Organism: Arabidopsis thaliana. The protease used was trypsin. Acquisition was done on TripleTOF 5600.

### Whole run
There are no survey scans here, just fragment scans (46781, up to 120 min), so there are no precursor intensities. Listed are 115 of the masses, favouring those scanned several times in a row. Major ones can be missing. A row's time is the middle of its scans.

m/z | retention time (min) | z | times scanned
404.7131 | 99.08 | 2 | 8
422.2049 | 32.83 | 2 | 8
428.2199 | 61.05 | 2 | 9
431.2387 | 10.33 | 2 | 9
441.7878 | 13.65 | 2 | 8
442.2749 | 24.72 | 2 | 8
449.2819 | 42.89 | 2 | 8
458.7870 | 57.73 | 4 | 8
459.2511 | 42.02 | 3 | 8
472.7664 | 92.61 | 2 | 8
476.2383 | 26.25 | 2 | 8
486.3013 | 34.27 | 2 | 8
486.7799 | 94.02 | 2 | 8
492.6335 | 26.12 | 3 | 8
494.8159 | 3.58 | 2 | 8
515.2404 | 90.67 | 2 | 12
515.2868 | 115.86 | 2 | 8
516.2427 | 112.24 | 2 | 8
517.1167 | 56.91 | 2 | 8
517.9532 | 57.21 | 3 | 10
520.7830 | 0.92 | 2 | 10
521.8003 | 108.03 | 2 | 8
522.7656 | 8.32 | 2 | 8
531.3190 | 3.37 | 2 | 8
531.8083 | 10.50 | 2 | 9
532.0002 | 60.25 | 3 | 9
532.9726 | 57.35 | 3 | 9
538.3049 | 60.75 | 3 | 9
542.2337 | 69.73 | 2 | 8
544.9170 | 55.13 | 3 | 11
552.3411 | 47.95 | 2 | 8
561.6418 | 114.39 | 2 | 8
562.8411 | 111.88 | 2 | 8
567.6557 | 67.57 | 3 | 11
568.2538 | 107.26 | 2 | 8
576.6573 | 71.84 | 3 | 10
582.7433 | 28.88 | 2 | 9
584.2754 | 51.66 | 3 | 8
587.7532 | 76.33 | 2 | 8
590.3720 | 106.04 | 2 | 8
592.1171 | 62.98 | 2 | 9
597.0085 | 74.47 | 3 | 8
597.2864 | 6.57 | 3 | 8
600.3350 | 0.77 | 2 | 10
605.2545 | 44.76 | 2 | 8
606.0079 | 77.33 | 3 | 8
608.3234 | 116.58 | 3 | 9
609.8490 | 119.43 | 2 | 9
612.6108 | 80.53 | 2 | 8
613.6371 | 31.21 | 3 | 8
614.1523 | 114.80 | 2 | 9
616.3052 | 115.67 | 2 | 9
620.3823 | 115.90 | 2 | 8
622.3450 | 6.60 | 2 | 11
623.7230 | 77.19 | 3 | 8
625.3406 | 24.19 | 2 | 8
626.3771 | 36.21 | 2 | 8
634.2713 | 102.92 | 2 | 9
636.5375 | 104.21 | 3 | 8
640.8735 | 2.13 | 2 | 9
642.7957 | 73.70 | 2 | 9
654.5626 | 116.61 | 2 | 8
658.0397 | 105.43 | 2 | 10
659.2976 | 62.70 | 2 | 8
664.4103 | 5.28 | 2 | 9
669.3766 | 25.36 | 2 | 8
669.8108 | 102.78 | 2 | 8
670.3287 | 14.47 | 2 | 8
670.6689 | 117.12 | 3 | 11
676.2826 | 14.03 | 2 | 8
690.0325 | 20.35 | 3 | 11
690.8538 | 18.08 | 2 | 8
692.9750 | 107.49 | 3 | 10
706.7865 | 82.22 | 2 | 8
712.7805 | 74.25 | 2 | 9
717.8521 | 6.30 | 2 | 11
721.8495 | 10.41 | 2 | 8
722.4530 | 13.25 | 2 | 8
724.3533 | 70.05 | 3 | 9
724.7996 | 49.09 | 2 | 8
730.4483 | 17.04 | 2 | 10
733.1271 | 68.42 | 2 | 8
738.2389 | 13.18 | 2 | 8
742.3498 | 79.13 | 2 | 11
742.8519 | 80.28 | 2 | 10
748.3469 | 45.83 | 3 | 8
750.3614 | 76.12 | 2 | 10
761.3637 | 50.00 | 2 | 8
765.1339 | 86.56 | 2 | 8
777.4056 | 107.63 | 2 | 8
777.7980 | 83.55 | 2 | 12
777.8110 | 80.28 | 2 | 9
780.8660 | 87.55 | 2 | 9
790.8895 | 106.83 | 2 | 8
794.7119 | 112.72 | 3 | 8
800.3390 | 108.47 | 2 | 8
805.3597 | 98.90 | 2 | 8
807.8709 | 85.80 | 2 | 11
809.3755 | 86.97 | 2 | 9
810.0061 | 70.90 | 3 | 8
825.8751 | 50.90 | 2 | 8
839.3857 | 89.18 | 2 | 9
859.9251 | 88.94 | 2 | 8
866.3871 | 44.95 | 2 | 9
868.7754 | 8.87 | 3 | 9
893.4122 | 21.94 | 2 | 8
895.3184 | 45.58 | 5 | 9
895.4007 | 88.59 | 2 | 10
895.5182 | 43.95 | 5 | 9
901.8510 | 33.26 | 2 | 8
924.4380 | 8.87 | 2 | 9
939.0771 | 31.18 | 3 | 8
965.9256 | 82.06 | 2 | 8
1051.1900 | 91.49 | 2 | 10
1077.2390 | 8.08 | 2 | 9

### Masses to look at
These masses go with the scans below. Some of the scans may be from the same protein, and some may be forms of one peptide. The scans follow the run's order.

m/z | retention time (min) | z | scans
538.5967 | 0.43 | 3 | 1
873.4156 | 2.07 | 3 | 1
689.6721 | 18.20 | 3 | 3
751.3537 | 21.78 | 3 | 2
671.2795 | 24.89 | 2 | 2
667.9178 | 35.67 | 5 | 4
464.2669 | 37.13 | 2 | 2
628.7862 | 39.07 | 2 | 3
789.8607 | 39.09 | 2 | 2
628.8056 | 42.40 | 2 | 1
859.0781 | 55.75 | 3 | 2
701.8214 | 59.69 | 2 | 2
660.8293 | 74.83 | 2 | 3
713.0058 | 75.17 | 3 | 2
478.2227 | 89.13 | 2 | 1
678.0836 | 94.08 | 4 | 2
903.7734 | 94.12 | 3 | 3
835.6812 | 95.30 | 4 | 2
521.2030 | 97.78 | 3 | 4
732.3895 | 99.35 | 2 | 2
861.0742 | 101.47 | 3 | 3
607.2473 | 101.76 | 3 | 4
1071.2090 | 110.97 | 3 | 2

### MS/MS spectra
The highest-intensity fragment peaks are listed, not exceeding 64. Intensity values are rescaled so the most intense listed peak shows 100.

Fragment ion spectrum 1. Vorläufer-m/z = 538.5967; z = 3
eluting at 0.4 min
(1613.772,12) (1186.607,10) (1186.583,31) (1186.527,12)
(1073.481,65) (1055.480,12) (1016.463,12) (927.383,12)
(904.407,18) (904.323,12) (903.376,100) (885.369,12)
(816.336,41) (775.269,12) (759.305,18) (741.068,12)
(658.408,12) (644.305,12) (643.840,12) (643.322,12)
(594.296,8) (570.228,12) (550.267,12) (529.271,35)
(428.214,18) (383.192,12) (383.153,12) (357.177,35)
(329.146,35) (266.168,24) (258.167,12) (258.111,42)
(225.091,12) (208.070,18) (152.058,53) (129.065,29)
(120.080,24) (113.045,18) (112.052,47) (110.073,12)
ID: AGAEVIGISGDDSASHK 0.99
From: Peroxiredoxin Q, chloroplastic (PRXQ, Q9LU86)
Ions assigned:
- Imm-H, 110.07
- b2, 129.07
- b4, 329.15
- int GAEV, 357.18
- b5, 428.21
- y5, 529.27
- y13^2, 643.32
- y6, 644.31
- y8, 816.34
- y9-H2O, 885.37
- y9, 903.38
- y10, 1016.46
- y11-H2O, 1055.48
- y11, 1073.48
- y12, 1186.58
- p, 1613.77

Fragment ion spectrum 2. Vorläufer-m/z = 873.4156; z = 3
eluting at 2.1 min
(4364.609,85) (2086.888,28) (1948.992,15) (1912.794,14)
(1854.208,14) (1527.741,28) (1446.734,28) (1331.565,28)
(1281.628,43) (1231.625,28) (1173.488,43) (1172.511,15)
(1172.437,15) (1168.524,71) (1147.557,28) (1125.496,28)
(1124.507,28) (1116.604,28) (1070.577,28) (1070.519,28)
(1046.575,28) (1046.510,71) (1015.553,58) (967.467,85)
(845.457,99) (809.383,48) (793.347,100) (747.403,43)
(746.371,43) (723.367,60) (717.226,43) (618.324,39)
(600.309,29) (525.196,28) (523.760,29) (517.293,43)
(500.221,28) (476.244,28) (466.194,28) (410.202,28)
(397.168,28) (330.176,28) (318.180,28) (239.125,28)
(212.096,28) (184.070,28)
ID: AFS[Phospho]ESDIQTLGTGNTGLVQSQLDR isolated at M+1 0.30; else AFSES[Phospho]DIQTLGTGNTGLVQSQLDR isolated at M+1 0.30; else AFS[Phospho]ESDIQTLGTGN[Deamidated]TGLVQSQLDR 0.25
From: CCT motif family protein (At4g27900, Q9SUE8)
Ions assigned for the leading candidate:
- y5-H2O, 600.31
- y5, 618.32
- b6, 717.23
- y14^2, 723.37
- y6, 746.37
- y7, 845.46
- y9, 1015.55
- y10, 1116.60

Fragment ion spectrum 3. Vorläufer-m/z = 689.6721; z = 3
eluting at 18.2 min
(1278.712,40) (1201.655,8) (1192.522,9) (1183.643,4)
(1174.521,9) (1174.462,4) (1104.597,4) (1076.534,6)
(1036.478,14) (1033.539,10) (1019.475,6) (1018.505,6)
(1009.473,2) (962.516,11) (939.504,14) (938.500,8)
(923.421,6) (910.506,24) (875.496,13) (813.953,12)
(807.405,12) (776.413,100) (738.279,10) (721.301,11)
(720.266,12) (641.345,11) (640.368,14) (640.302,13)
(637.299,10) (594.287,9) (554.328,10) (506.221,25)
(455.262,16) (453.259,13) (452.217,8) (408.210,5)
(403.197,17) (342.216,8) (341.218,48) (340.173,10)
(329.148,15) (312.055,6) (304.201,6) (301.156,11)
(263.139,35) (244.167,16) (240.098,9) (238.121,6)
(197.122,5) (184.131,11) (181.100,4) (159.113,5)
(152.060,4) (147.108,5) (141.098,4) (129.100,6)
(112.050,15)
ID: DGTS[Phospho]PTVKPAASVSGGVETVK 0.80; else DGT[Phospho]SPTVKPAASVSGGVETVK 0.10
The peaks do not settle the modification site.
From: T1N15.25 (Q9LP61)
Ions assigned for the leading candidate:
- b13-H2O^2, 637.30
- b7-H3PO4, 640.30
- b7-H2O, 720.27
- b7, 738.28
- y8, 776.41
- y17^2, 813.95
- y9, 875.50
- y10, 962.52
- y11, 1033.54
- y12, 1104.60
- b12-H2O, 1174.52
- y13-H2O, 1183.64
- b12, 1192.52
- y13, 1201.66

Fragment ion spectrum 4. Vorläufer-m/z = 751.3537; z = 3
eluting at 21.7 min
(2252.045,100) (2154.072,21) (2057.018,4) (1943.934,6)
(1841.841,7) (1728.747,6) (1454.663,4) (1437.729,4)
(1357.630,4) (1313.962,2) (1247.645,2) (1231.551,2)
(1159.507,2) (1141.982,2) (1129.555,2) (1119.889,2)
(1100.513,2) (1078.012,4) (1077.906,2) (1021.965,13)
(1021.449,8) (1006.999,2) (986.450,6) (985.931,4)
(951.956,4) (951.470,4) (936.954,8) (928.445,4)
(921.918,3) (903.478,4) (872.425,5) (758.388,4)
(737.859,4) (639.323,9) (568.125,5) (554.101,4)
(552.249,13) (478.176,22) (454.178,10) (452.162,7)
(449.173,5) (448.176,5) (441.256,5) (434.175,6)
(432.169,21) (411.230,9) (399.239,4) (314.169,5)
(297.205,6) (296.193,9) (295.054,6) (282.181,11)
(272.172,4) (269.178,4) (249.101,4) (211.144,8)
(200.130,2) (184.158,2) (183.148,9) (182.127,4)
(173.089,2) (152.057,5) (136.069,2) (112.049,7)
ID: no reliable match

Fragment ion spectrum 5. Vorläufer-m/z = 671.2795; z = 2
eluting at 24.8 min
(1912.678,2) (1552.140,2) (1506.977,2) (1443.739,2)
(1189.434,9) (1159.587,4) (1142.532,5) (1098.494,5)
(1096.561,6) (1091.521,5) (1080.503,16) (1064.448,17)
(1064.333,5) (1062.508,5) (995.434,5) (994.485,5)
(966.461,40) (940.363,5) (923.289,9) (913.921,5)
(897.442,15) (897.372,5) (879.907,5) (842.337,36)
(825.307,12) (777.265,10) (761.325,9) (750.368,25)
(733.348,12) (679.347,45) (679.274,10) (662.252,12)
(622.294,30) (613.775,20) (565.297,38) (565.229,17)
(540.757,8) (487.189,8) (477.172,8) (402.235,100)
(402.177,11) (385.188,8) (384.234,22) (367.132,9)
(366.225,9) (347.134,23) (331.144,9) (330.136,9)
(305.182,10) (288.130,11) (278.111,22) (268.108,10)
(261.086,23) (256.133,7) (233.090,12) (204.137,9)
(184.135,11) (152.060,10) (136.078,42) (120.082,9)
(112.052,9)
ID: YNS[Phospho]FANYPTGK 0.99
From: Microtubule-associated protein TORTIFOLIA1 (TOR1, Q9T041)
Ions assigned:
- Imm-F, 120.08
- Imm-Y, 136.08
- y2, 204.14
- b2-NH3, 261.09
- b2, 278.11
- y3, 305.18
- b3-H3PO4, 347.13
- y4, 402.24
- y10-H3PO4^2, 540.76
- y5, 565.30
- p-H3PO4^2, 622.29
- b6-H3PO4, 679.27
- y6, 679.35
- y7-NH3, 733.35
- y7, 750.37
- b6, 777.27
- b7-H3PO4, 842.34
- y8, 897.44
- b7-NH3, 923.29
- y9-H3PO4, 966.46
- y9, 1064.45
- y10-H3PO4, 1080.50

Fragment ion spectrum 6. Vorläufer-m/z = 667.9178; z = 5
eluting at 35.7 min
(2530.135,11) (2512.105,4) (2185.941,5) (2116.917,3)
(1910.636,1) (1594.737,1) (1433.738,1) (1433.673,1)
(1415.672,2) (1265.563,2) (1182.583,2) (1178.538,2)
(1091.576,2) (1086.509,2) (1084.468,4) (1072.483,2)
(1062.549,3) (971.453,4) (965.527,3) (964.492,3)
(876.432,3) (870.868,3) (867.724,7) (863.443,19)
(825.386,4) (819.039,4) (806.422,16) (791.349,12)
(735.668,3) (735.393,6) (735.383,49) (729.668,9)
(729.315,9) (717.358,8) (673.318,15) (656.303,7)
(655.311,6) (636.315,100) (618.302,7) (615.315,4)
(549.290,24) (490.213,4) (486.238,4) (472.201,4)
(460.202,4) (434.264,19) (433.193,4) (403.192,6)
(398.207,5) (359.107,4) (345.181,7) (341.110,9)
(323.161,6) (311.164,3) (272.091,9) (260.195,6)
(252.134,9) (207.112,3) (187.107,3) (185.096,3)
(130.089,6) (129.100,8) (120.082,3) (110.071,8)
ID: KTDGSTTPAYAHGQHHSIFS[Phospho]PATGAVSDSSLK 0.50; else KTDGSTTPAYAHGQHHS[Phospho]IFSPATGAVSDSSLK 0.15; else KTDGSTT[Phospho]PAYAHGQHHSIFSPATGAVSDSSLK 0.15; else KTDGSTTPAY[Phospho]AHGQHHSIFSPATGAVSDSSLK 0.05
The peaks do not settle the modification site.
From: Phosphoenolpyruvate carboxykinase (ATP) 1 (PCK1, Q9T074), if the peptide is right
Ions assigned for the leading candidate:
- Imm-H, 110.07
- Imm-F, 120.08
- int VS, 187.11
- y2, 260.20
- b3, 345.18
- int PATGA, 398.21
- y4, 434.26
- b5-NH3, 472.20
- int QHHS, 490.21
- y5, 549.29
- y6-H2O, 618.30
- y6, 636.32
- b7-H2O, 673.32
- y7, 735.39
- b22^3, 791.35
- y8, 806.42
- y9, 863.44
- b25^3, 867.72
- y10, 964.49
- b24^2, 1265.56
- b14, 1415.67
- b20-H2O, 2185.94
- b24-H2O, 2512.11
- b24, 2530.14

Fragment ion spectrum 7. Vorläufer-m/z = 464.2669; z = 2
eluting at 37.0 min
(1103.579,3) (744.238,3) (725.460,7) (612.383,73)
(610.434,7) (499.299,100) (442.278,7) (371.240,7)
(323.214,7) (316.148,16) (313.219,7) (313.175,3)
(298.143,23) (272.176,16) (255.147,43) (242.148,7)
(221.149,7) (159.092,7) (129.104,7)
ID: DSIIGAVPR 0.99
From: Thioredoxin M4, chloroplastic (At3g15360, Q9SEU6)
Ions assigned:
- int IGA, 242.15
- y2-NH3, 255.15
- b3-H2O, 298.14
- b3, 316.15
- y3, 371.24
- y4, 442.28
- y5, 499.30
- y6, 612.38

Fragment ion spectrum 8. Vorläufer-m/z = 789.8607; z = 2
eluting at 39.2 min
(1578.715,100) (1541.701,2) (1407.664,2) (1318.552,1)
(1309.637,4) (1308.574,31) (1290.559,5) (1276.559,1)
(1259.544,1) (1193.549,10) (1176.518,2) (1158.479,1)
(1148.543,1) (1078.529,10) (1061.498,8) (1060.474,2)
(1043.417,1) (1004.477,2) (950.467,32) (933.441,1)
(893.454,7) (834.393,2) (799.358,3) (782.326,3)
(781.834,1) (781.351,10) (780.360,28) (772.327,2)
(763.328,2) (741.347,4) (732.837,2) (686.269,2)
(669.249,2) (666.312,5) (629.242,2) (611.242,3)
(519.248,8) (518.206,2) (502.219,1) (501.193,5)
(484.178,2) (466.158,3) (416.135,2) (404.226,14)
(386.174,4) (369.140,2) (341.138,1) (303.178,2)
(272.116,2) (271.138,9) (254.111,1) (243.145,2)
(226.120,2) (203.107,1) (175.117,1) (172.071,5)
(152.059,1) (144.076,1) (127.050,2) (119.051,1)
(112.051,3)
ID: NGVDDQGINFDTGAR 0.99
From: Probable fructokinase-1 (At2g31390, Q9SID0)
Ions assigned:
- a2, 144.08
- b2, 172.07
- y1, 175.12
- a3, 243.15
- b3-NH3, 254.11
- b3, 271.14
- y3, 303.18
- b4-NH3, 369.14
- b4, 386.17
- y4, 404.23
- b5, 501.19
- y5-NH3, 502.22
- y5, 519.25
- b6-H2O, 611.24
- b6, 629.24
- y6, 666.31
- b7-NH3, 669.25
- b7, 686.27
- y14^2, 732.84
- y7-NH3, 763.33
- y7, 780.36
- p-NH3^2, 781.35
- b8-NH3, 782.33
- b8, 799.36
- y8, 893.45
- y9-NH3, 933.44
- y9, 950.47
- b10, 1060.47
- y10-NH3, 1061.50
- y10, 1078.53
- b11-NH3, 1158.48
- y11-NH3, 1176.52
- y11, 1193.55
- b12, 1276.56
- y12-H2O, 1290.56
- y12, 1308.57
- y13, 1407.66
- p, 1578.72

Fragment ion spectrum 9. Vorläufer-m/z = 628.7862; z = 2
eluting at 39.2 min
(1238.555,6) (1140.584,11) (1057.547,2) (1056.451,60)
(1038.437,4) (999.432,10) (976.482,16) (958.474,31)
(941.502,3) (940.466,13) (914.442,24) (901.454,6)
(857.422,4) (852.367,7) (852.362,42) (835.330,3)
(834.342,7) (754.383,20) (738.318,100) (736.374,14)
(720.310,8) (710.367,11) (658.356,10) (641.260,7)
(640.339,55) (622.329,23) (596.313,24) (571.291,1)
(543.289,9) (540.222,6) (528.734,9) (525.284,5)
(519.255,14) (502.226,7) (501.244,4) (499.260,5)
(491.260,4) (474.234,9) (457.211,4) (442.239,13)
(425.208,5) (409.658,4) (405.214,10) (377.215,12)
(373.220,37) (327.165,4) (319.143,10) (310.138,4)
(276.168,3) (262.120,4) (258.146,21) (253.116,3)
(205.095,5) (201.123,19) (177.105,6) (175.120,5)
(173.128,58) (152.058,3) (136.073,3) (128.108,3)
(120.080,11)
ID: SIGFNPTS[Phospho]PTR 0.99
From: CBS domain-containing protein CBSX6 (CBSX6, Q8GZA4)
Ions assigned:
- Imm-F, 120.08
- a2, 173.13
- y1, 175.12
- b2, 201.12
- b3, 258.15
- int FN, 262.12
- y2, 276.17
- int GFN, 319.14
- y3, 373.22
- b4, 405.21
- y4-H3PO4, 442.24
- a5, 491.26
- b5-H2O, 501.24
- b5-NH3, 502.23
- b5, 519.26
- y9^2, 528.73
- y4, 540.22
- y5-H3PO4, 543.29
- y6-H3PO4, 640.34
- y5, 641.26
- y6-H2O, 720.31
- y6, 738.32
- y7-H3PO4, 754.38
- y7-H2O, 834.34
- y7-NH3, 835.33
- y7, 852.36
- y8-H3PO4, 901.45
- y9-H3PO4, 958.47
- y8, 999.43
- y9-H2O, 1038.44
- y9, 1056.45

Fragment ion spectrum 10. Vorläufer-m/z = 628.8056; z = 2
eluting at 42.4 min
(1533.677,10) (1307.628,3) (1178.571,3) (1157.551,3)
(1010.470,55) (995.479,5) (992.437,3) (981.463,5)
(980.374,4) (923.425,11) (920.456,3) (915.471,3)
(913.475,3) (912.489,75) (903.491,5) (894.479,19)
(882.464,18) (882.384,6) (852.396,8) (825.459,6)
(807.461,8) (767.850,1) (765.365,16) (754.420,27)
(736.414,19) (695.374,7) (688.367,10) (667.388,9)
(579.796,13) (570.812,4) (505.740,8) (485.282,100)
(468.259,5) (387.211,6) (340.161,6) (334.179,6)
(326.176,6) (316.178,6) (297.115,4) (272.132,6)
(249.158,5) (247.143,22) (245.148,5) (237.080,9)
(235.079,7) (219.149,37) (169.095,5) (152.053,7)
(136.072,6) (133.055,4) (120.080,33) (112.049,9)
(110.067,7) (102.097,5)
ID: FVSASS[Phospho]LPVNR 0.98
From: Regulator of Vps4 activity in the MVB pathway protein (ISTL3, F4JNS8)
Ions assigned:
- Imm-F, 120.08
- a2, 219.15
- b2, 247.14
- y2-NH3, 272.13
- b3, 334.18
- y4-NH3, 468.26
- y4, 485.28
- y9^2, 505.74
- y6-H3PO4, 667.39
- y7-H3PO4, 754.42
- y6, 765.37
- y8-H3PO4, 825.46
- y7, 852.40
- y9-H3PO4, 912.49
- y8, 923.43
- y9-H2O, 992.44
- y9, 1010.47

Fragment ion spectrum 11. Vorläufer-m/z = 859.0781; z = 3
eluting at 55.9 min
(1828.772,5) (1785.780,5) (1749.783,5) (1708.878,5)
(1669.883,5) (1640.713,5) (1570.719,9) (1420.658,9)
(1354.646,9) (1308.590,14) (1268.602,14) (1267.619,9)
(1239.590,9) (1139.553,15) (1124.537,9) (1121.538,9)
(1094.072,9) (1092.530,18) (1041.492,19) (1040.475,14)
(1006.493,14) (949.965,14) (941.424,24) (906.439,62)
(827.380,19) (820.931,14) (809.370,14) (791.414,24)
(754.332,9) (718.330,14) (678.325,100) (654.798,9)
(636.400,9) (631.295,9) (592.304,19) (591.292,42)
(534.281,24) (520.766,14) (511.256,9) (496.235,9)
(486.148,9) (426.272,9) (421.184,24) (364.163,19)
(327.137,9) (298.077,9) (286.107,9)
ID: DGTDDPLLNVVQSESVDLSGLGC[Carbamidomethyl]GK 0.99
From: Probable carboxylesterase 12 (CXE12, Q9SMN0)
Ions assigned:
- y3, 364.16
- y4, 421.18
- int LNVV, 426.27
- b5-H2O, 486.15
- y5, 534.28
- y6, 591.29
- y13^2, 654.80
- y7, 678.33
- y8, 791.41
- b8-H2O, 809.37
- b8, 827.38
- y9, 906.44
- b9, 941.42
- b10, 1040.48
- y11, 1092.53
- y21^2, 1094.07
- b11-H2O, 1121.54
- b11, 1139.55
- b12, 1267.62
- y13, 1308.59
- b13, 1354.65
- b15, 1570.72

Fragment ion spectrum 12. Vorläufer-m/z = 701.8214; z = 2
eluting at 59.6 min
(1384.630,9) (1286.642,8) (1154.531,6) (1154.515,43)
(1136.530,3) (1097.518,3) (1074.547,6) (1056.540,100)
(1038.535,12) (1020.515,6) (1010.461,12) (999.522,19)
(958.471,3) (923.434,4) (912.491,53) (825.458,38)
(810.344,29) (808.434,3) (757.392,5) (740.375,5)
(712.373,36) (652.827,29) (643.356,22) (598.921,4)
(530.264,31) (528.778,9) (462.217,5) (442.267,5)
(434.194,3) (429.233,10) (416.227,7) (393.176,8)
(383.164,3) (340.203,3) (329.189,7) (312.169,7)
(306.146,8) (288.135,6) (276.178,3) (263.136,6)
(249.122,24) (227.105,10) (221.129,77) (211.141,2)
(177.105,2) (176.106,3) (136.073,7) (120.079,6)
ID: TFGSSLS[Phospho]LNSGPR 0.99
From: leucine--tRNA ligase (AT9943_LOCUS3502, A0A7G2E046)
Ions assigned:
- Imm-F, 120.08
- a2, 221.13
- b2, 249.12
- b3-H2O, 288.14
- b3, 306.15
- y3-NH3, 312.17
- y3, 329.19
- b4, 393.18
- y4, 416.23
- y8^2, 462.22
- y11-H3PO4^2, 528.78
- y5, 530.26
- y6, 643.36
- p-H3PO4^2, 652.83
- y7-H3PO4, 712.37
- y7, 810.34
- y8-H3PO4, 825.46
- y9-H3PO4, 912.49
- y8, 923.43
- y10-H3PO4, 999.52
- y9, 1010.46
- y11-H3PO4, 1056.54
- y10, 1097.52
- y11-H2O, 1136.53
- y11, 1154.52

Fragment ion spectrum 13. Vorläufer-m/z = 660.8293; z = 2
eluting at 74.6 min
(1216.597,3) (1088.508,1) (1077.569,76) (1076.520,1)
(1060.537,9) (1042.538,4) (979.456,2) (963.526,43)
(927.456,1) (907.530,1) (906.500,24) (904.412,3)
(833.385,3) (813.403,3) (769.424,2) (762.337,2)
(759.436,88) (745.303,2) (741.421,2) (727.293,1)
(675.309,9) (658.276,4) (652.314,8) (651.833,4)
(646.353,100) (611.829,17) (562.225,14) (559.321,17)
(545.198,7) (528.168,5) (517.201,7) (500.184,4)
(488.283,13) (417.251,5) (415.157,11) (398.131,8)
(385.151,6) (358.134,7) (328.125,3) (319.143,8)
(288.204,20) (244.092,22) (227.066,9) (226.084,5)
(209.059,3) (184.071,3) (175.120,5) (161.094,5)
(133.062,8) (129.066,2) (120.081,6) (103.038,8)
ID: DQNGFISAAELR 0.99
From: Calmodulin-1 (CAM1, P0DH95) (or a close relative)
Ions assigned:
- Imm-F, 120.08
- y1, 175.12
- b2-H2O, 226.08
- b2-NH3, 227.07
- b2, 244.09
- y2, 288.20
- int NGF, 319.14
- b3, 358.13
- b4-NH3, 398.13
- b4, 415.16
- y3, 417.25
- y4, 488.28
- b5-NH3, 545.20
- y5, 559.32
- b5, 562.23
- y6, 646.35
- p-H2O^2, 651.83
- p-NH3^2, 652.31
- b6-NH3, 658.28
- b6, 675.31
- y7-H2O, 741.42
- b7-NH3, 745.30
- y7, 759.44
- b7, 762.34
- b8, 833.39
- b9, 904.41
- y8, 906.50
- y9, 963.53
- y10-NH3, 1060.54
- y10, 1077.57

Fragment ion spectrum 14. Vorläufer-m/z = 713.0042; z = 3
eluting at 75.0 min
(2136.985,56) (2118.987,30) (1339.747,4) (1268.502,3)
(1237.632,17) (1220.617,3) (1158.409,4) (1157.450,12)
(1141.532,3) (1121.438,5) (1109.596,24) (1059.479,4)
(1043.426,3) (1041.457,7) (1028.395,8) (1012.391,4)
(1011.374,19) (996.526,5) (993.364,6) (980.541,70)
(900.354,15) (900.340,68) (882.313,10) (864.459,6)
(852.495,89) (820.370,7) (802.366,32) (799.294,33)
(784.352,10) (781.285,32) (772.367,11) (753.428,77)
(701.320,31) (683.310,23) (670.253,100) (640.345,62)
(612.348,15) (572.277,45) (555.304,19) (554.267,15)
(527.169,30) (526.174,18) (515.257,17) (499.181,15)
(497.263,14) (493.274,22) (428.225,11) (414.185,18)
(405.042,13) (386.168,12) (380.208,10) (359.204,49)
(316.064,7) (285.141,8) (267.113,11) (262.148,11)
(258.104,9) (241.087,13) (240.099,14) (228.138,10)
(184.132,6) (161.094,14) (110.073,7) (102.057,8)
ID: LLEHFLVQEQTEGSS[Phospho]PSR 0.95
From: Root phototropism protein 3 (RPT3, Q9FMF5)
Ions assigned:
- Imm-H, 110.07
- y2, 262.15
- y3, 359.20
- int QEQ, 386.17
- y4-H3PO4, 428.23
- b4, 493.27
- y5-H3PO4, 515.26
- b9^2, 555.30
- y6-H3PO4, 572.28
- a5, 612.35
- b5, 640.35
- y6, 670.25
- y7-H3PO4, 701.32
- b6, 753.43
- y7-H2O, 781.29
- y7, 799.29
- y8-H3PO4, 802.37
- b7, 852.50
- y8, 900.34
- b8, 980.54
- y9-NH3, 1011.37
- y9, 1028.40
- y10-H3PO4, 1059.48
- b9, 1109.60
- y10, 1157.45
- b10-NH3, 1220.62
- p, 2136.99

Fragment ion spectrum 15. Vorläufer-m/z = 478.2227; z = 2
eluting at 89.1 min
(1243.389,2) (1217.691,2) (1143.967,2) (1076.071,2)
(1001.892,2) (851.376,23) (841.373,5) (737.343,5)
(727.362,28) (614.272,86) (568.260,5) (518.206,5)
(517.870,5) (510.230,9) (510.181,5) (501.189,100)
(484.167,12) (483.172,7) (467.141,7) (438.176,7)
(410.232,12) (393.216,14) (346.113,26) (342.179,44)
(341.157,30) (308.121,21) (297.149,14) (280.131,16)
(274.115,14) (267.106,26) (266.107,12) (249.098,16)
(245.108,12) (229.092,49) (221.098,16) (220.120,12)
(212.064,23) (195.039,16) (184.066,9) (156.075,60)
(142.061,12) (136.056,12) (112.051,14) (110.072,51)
ID: NNLIC[Carbamidomethyl]GQH 0.99
From: Large ribosomal subunit protein uL2cz/uL2cy (rpl2-A, P56791)
Ions assigned:
- Imm-H, 110.07
- y1, 156.08
- b2-NH3, 212.06
- b2, 229.09
- y2-NH3, 267.11
- y3, 341.16
- b3, 342.18
- y4-NH3, 484.17
- y4, 501.19
- y5, 614.27
- y6, 727.36

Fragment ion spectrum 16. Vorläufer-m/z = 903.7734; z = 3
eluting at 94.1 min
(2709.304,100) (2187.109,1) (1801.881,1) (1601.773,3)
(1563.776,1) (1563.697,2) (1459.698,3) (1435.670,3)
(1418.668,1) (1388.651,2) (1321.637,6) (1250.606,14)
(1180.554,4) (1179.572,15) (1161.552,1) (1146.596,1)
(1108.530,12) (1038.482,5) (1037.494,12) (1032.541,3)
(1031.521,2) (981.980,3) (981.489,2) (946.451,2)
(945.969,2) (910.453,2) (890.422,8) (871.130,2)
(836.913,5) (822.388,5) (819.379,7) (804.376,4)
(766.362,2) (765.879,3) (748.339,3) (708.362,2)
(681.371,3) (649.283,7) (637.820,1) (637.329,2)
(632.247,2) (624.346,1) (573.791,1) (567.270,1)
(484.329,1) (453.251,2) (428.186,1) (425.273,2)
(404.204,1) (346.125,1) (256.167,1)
ID: KRSAPTT[Phospho]PINQNAAAAFAAVSEEER 0.55; else KRS[Phospho]APTTPINQNAAAAFAAVSEEER 0.40; else KRSAPT[Phospho]TPINQNAAAAFAAVSEEER 0.05
The peaks do not settle the modification site.
From: Phosphoenolpyruvate carboxykinase (ATP) 1 (PCK1, Q9T074)
Ions assigned for the leading candidate:
- int SEE, 346.13
- b10^2, 573.79
- b6-NH3, 624.35
- y5-NH3, 632.25
- b11^2, 637.82
- y5, 649.28
- b13-H3PO4^2, 681.37
- y6, 748.34
- b14^2, 765.88
- b7-H2O, 804.38
- y7, 819.38
- b7, 822.39
- b16^2, 836.91
- y8, 890.42
- b17^2, 910.45
- b18^2, 945.97
- b19^2, 981.49
- b9, 1032.54
- y9, 1037.49
- y10, 1108.53
- y11-H2O, 1161.55
- y11, 1179.57
- y12, 1250.61
- y13, 1321.64
- b12, 1388.65
- y14-NH3, 1418.67
- y14, 1435.67
- b13, 1459.70
- b15, 1601.77
- b17-H2O, 1801.88
- p, 2709.30

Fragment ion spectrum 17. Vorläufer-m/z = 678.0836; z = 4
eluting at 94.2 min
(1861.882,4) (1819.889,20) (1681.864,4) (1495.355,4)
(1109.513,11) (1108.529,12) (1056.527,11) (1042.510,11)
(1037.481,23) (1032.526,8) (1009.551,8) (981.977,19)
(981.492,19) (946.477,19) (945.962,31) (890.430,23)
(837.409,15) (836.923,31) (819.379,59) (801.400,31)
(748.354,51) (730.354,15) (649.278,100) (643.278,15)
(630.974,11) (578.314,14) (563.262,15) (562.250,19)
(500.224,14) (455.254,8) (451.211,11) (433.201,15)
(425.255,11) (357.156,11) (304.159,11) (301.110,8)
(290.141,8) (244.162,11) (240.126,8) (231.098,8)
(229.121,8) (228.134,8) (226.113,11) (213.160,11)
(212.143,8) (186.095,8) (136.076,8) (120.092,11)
ID: KRSAPTT[Phospho]PINQNAAAAFAAVSEEER 0.45; else KRS[Phospho]APTTPINQNAAAAFAAVSEEER 0.35; else KRSAPT[Phospho]TPINQNAAAAFAAVSEEER 0.10
The peaks do not settle the modification site.
From: Phosphoenolpyruvate carboxykinase (ATP) 1 (PCK1, Q9T074)
Ions assigned for the leading candidate:
- int IN, 228.13
- y2, 304.16
- b4-H2O, 425.26
- y3, 433.20
- b8-H2O^2, 451.21
- y4, 562.25
- b18^3, 630.97
- y5, 649.28
- b13^2, 730.35
- y6, 748.35
- b15^2, 801.40
- y7, 819.38
- b16^2, 836.92
- y8, 890.43
- b18^2, 945.96
- b19^2, 981.49
- b9, 1032.53
- y9, 1037.48
- y10, 1108.53
- b17, 1819.89

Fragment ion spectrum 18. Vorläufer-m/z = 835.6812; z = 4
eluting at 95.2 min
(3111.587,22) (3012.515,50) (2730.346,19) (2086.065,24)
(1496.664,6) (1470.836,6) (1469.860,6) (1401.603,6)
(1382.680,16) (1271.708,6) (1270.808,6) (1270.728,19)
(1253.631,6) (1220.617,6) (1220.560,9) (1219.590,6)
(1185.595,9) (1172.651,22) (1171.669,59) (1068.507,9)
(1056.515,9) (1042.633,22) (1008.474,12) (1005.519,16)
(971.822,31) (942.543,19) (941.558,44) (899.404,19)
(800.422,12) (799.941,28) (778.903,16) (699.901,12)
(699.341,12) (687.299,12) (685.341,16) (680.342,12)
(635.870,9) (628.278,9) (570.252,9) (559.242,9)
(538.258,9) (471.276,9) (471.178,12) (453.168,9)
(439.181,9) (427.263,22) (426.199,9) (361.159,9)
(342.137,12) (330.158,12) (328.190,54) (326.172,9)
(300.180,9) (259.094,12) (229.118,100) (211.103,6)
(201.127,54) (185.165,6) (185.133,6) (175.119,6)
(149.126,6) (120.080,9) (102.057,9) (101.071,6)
ID: DLVVEETEKPIEETEEAQVETPEVVEIKK 0.90
From: Cytosolic calcium-binding protein 1 (CCaP1, Q9SXE9)
Ions assigned:
- Imm-Q, 101.07
- a2, 201.13
- b2, 229.12
- int EE, 259.09
- int PEV, 326.17
- b3, 328.19
- b4, 427.26
- y11^2, 635.87
- b6, 685.34
- y12^2, 699.90
- y14^2, 799.94
- y8, 941.56
- y25^3, 971.82
- y9, 1042.63
- y10, 1171.67
- y11, 1270.73
- b12, 1382.68
- y26, 3012.52
- y27, 3111.59

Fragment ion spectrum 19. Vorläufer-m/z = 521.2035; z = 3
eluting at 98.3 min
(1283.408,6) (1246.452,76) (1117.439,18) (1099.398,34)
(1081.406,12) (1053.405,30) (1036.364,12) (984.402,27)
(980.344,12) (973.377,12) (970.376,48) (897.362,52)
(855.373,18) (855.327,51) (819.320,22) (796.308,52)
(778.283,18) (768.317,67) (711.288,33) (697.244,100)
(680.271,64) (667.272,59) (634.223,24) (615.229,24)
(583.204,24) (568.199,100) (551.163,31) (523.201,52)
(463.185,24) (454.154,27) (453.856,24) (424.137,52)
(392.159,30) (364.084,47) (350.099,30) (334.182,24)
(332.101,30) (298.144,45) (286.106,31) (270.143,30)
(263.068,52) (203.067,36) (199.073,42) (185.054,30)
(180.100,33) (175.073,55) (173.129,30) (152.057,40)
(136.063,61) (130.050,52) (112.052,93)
ID: DSIM[Oxidation]DSTVNC[Glutathione]R 0.90
From: Aminomethyltransferase, mitochondrial (GDCST, O65396)
Ions assigned:
- a2, 175.07
- b2-H2O, 185.05
- b2, 203.07
- b3-H2O, 298.14
- b4, 463.19
- y2, 583.20
- y9^2, 680.27
- y3, 697.24
- y4, 796.31
- y5, 897.36
- y6, 984.40
- y7-H2O, 1081.41
- y7, 1099.40
- y8, 1246.45

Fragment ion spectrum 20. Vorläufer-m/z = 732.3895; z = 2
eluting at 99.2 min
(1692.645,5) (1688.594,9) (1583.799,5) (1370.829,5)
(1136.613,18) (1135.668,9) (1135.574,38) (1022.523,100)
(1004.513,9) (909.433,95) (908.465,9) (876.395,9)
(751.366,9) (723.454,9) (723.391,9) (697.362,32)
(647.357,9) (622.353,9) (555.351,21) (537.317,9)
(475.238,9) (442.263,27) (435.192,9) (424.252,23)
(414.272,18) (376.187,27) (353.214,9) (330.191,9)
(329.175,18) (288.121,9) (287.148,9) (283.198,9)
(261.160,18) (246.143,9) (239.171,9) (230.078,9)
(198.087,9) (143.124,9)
ID: GTGLILGTEFVDNK 0.90
From: Gamma-aminobutyrate transaminase POP2, mitochondrial (POP2, Q94CE5)
Ions assigned:
- b3-H2O, 198.09
- int DN, 230.08
- y2, 261.16
- int GTE, 288.12
- y3, 376.19
- a5, 414.27
- b5-H2O, 424.25
- int GTEF, 435.19
- b5, 442.26
- b6, 555.35
- p-H2O^2, 723.39
- y6, 751.37
- y8, 909.43
- y9-H2O, 1004.51
- y9, 1022.52

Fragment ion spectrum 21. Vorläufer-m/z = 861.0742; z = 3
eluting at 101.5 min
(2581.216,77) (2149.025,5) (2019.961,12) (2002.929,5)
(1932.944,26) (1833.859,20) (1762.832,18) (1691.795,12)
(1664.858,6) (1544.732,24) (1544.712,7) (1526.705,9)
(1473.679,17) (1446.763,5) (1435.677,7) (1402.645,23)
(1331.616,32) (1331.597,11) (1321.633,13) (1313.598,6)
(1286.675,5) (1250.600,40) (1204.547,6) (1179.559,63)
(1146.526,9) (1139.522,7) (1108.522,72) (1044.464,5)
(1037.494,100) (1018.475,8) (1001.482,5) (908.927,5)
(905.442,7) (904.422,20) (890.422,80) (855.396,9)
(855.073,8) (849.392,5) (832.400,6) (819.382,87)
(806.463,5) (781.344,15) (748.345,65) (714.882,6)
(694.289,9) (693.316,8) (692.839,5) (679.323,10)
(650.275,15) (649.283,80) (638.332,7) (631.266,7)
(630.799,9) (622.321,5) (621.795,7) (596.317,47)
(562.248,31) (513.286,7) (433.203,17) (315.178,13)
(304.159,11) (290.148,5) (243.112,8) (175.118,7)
ID: RSAPTT[Phospho]PINQNAAAAFAAVSEEER 0.90; else RSAPT[Phospho]TPINQNAAAAFAAVSEEER 0.05
The peaks do not settle the modification site.
From: Phosphoenolpyruvate carboxykinase (ATP) 1 (PCK1, Q9T074)
Ions assigned for the leading candidate:
- y1, 175.12
- int AAF, 290.15
- y2, 304.16
- b3, 315.18
- y3, 433.20
- b5, 513.29
- y4, 562.25
- b6-H3PO4, 596.32
- b11-H2O^2, 621.80
- b11^2, 630.80
- y5-H2O, 631.27
- y5, 649.28
- b13-NH3^2, 693.32
- b6, 694.29
- y6, 748.35
- b8-H3PO4, 806.46
- y7, 819.38
- p-H2O^3, 855.07
- p-NH3^3, 855.40
- y8, 890.42
- b8, 904.42
- b18-NH3^2, 908.93
- b20-H2O^2, 1001.48
- b9, 1018.48
- y9, 1037.49
- y10, 1108.52
- b22^2, 1139.52
- b10, 1146.53
- y11, 1179.56
- y23-NH3^2, 1204.55
- y12, 1250.60
- b12-H2O, 1313.60
- y13, 1321.63
- b12, 1331.62
- b13, 1402.65
- y14, 1435.68
- b15-H3PO4, 1446.76
- b14, 1473.68
- b15-H2O, 1526.71
- b15, 1544.71
- b17-H3PO4, 1664.86
- b16, 1691.80
- b17, 1762.83
- b18, 1833.86
- b19, 1932.94
- b20-NH3, 2002.93
- b20, 2019.96
- b21, 2149.03

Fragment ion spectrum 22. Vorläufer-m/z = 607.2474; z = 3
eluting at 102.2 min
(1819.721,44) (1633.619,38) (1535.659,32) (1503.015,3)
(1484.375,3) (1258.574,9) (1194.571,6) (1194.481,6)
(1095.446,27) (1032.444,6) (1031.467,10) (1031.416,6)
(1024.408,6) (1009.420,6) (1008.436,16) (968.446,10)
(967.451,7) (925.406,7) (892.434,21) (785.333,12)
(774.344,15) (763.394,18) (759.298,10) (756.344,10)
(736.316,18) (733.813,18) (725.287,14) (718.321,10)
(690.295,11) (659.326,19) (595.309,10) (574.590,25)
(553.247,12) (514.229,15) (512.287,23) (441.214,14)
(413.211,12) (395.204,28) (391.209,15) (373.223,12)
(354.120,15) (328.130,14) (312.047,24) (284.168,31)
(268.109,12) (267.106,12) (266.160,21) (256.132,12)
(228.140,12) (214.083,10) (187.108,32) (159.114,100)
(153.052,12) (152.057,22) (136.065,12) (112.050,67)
ID: SVS[Phospho]SGNLSSM[Oxidation]DM[Oxidation]VEHK 0.80; else S[Phospho]VSSGNLSSM[Oxidation]DM[Oxidation]VEHK 0.15
The peaks do not settle the modification site.
From: CCT motif family protein (At4g27900, Q9SUE8)
Ions assigned for the leading candidate:
- a2, 159.11
- b2, 187.11
- b3-H3PO4, 256.13
- y2-H2O, 266.16
- int EH, 267.11
- y2, 284.17
- y3-H2O, 395.20
- y3, 413.21
- y4, 512.29
- b6-H3PO4, 514.23
- p-H3PO4^3, 574.59
- y5, 659.33
- y12^2, 690.30
- b7, 725.29
- y13^2, 733.81
- y6-H2O, 756.34
- y6, 774.34
- y9, 1095.45
- y11-CH4SO, 1258.57
- y14-H3PO4, 1535.66
- y14, 1633.62
- p, 1819.72

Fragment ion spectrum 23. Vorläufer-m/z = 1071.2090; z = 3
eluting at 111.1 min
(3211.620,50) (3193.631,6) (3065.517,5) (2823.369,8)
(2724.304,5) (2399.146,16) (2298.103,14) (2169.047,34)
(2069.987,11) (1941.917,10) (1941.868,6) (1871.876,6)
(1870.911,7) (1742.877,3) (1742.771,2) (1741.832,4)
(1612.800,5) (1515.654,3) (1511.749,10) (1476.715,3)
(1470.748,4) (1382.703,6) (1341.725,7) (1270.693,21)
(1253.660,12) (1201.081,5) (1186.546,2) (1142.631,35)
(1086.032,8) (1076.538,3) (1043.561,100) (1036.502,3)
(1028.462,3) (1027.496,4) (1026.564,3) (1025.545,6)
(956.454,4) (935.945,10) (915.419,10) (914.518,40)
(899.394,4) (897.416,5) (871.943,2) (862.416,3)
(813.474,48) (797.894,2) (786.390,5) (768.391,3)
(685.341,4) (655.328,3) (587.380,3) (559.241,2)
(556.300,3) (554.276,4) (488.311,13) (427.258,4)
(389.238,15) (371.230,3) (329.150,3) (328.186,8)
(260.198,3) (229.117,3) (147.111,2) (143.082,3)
Compared with scan 18, the neutral mass is about 128.09 Da lighter. Recurring here: scan 18's b2, b3, b4, b6 and b12. Moved by the same mass: that scan's y8 to 813.47 (y7 here), y10 to 1043.56 (y9 here), y11 to 1142.63 (y10 here).
ID: DLVVEETEKPIEETEEAQVETPEVVEIK 0.99
From: Cytosolic calcium-binding protein 1 (CCaP1, Q9SXE9)
Ions assigned:
- y1, 147.11
- b2, 229.12
- y2, 260.20
- b3, 328.19
- y3-H2O, 371.23
- y3, 389.24
- b4, 427.26
- y4, 488.31
- b5, 556.30
- y5, 587.38
- b6, 685.34
- b7-H2O, 768.39
- b7, 786.39
- b14-H2O^2, 797.89
- y7, 813.47
- b15-H2O^2, 862.42
- b8-H2O, 897.42
- y8, 914.52
- b8, 915.42
- b16^2, 935.95
- y9-H2O, 1025.55
- y18-H2O^2, 1027.50
- y18^2, 1036.50
- y9, 1043.56
- y19-NH3^2, 1076.54
- y10, 1142.63
- b11, 1253.66
- y11, 1270.69
- y12, 1341.73
- b12, 1382.70
- y13, 1470.75
- b26^2, 1476.72
- b13, 1511.75
- b14, 1612.80
- b15, 1741.83
- b16, 1870.91
- b17, 1941.92
- b18, 2069.99
- b19, 2169.05
- b20, 2298.10
- b21, 2399.15
- b24, 2724.30
- b25, 2823.37
- b27, 3065.52
- p, 3211.62

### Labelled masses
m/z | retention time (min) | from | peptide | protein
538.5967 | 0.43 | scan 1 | AGAEVIGISGDDSASHK | PRXQ
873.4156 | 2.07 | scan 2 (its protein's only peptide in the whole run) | AFS[Phospho]ESDIQTLGTGNTGLVQSQLDR isolated at M+1 (modification uncertain) | CCT motif family protein (Q9SUE8) (rests on one peptide)
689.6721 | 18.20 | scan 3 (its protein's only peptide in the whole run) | DGTS[Phospho]PTVKPAASVSGGVETVK (site uncertain) | T1N15.25 (Q9LP61) (rests on one peptide)
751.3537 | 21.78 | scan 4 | no label | -
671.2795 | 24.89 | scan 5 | YNS[Phospho]FANYPTGK | TOR1
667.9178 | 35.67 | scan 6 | KTDGSTTPAYAHGQHHSIFS[Phospho]PATGAVSDSSLK (only a guess) | PCK1, if the peptide is right
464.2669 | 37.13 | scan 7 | DSIIGAVPR | At3g15360
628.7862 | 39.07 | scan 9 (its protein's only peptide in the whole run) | SIGFNPTS[Phospho]PTR | CBSX6 (rests on one peptide)
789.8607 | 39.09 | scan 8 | NGVDDQGINFDTGAR | At2g31390
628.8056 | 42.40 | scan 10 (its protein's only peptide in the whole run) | FVSASS[Phospho]LPVNR | ISTL3 (rests on one peptide)
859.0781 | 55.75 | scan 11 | DGTDDPLLNVVQSESVDLSGLGC[Carbamidomethyl]GK | CXE12
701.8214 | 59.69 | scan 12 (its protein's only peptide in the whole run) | TFGSSLS[Phospho]LNSGPR | leucine--tRNA ligase (A0A7G2E046) (rests on one peptide)
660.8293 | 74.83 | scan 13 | DQNGFISAAELR | CAM1 (or a close relative)
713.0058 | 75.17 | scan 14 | LLEHFLVQEQTEGSS[Phospho]PSR | RPT3
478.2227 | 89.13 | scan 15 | NNLIC[Carbamidomethyl]GQH | rpl2-A
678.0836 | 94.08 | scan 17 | KRSAPTT[Phospho]PINQNAAAAFAAVSEEER (site uncertain) | PCK1
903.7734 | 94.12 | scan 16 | KRSAPTT[Phospho]PINQNAAAAFAAVSEEER (site uncertain) | PCK1
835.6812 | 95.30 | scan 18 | DLVVEETEKPIEETEEAQVETPEVVEIKK | CCaP1
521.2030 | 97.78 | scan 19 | DSIM[Oxidation]DSTVNC[Glutathione]R | GDCST
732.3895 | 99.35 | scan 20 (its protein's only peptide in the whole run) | GTGLILGTEFVDNK | POP2 (rests on one peptide)
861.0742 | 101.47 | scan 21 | RSAPTT[Phospho]PINQNAAAAFAAVSEEER (site uncertain) | PCK1
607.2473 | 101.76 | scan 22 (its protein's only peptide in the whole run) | SVS[Phospho]SGNLSSM[Oxidation]DM[Oxidation]VEHK (site uncertain) | CCT motif family protein (Q9SUE8) (rests on one peptide)
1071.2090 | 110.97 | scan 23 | DLVVEETEKPIEETEEAQVETPEVVEIK | CCaP1

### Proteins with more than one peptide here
- Scans 2 and 22: 2 peptides of CCT motif family protein (At4g27900, Q9SUE8). These scans cover residues 146-161 and 181-204 of its 261 residues.
- Scans 16, 17 and 21: 2 peptides of Phosphoenolpyruvate carboxykinase (ATP) 1 (PCK1, Q9T074). These scans cover residues 60-84 of its 671 residues. Scan 6 may belong here too.
- Scans 18 and 23: 2 peptides of Cytosolic calcium-binding protein 1 (CCaP1, Q9SXE9). These scans cover residues 54-82 of its 152 residues.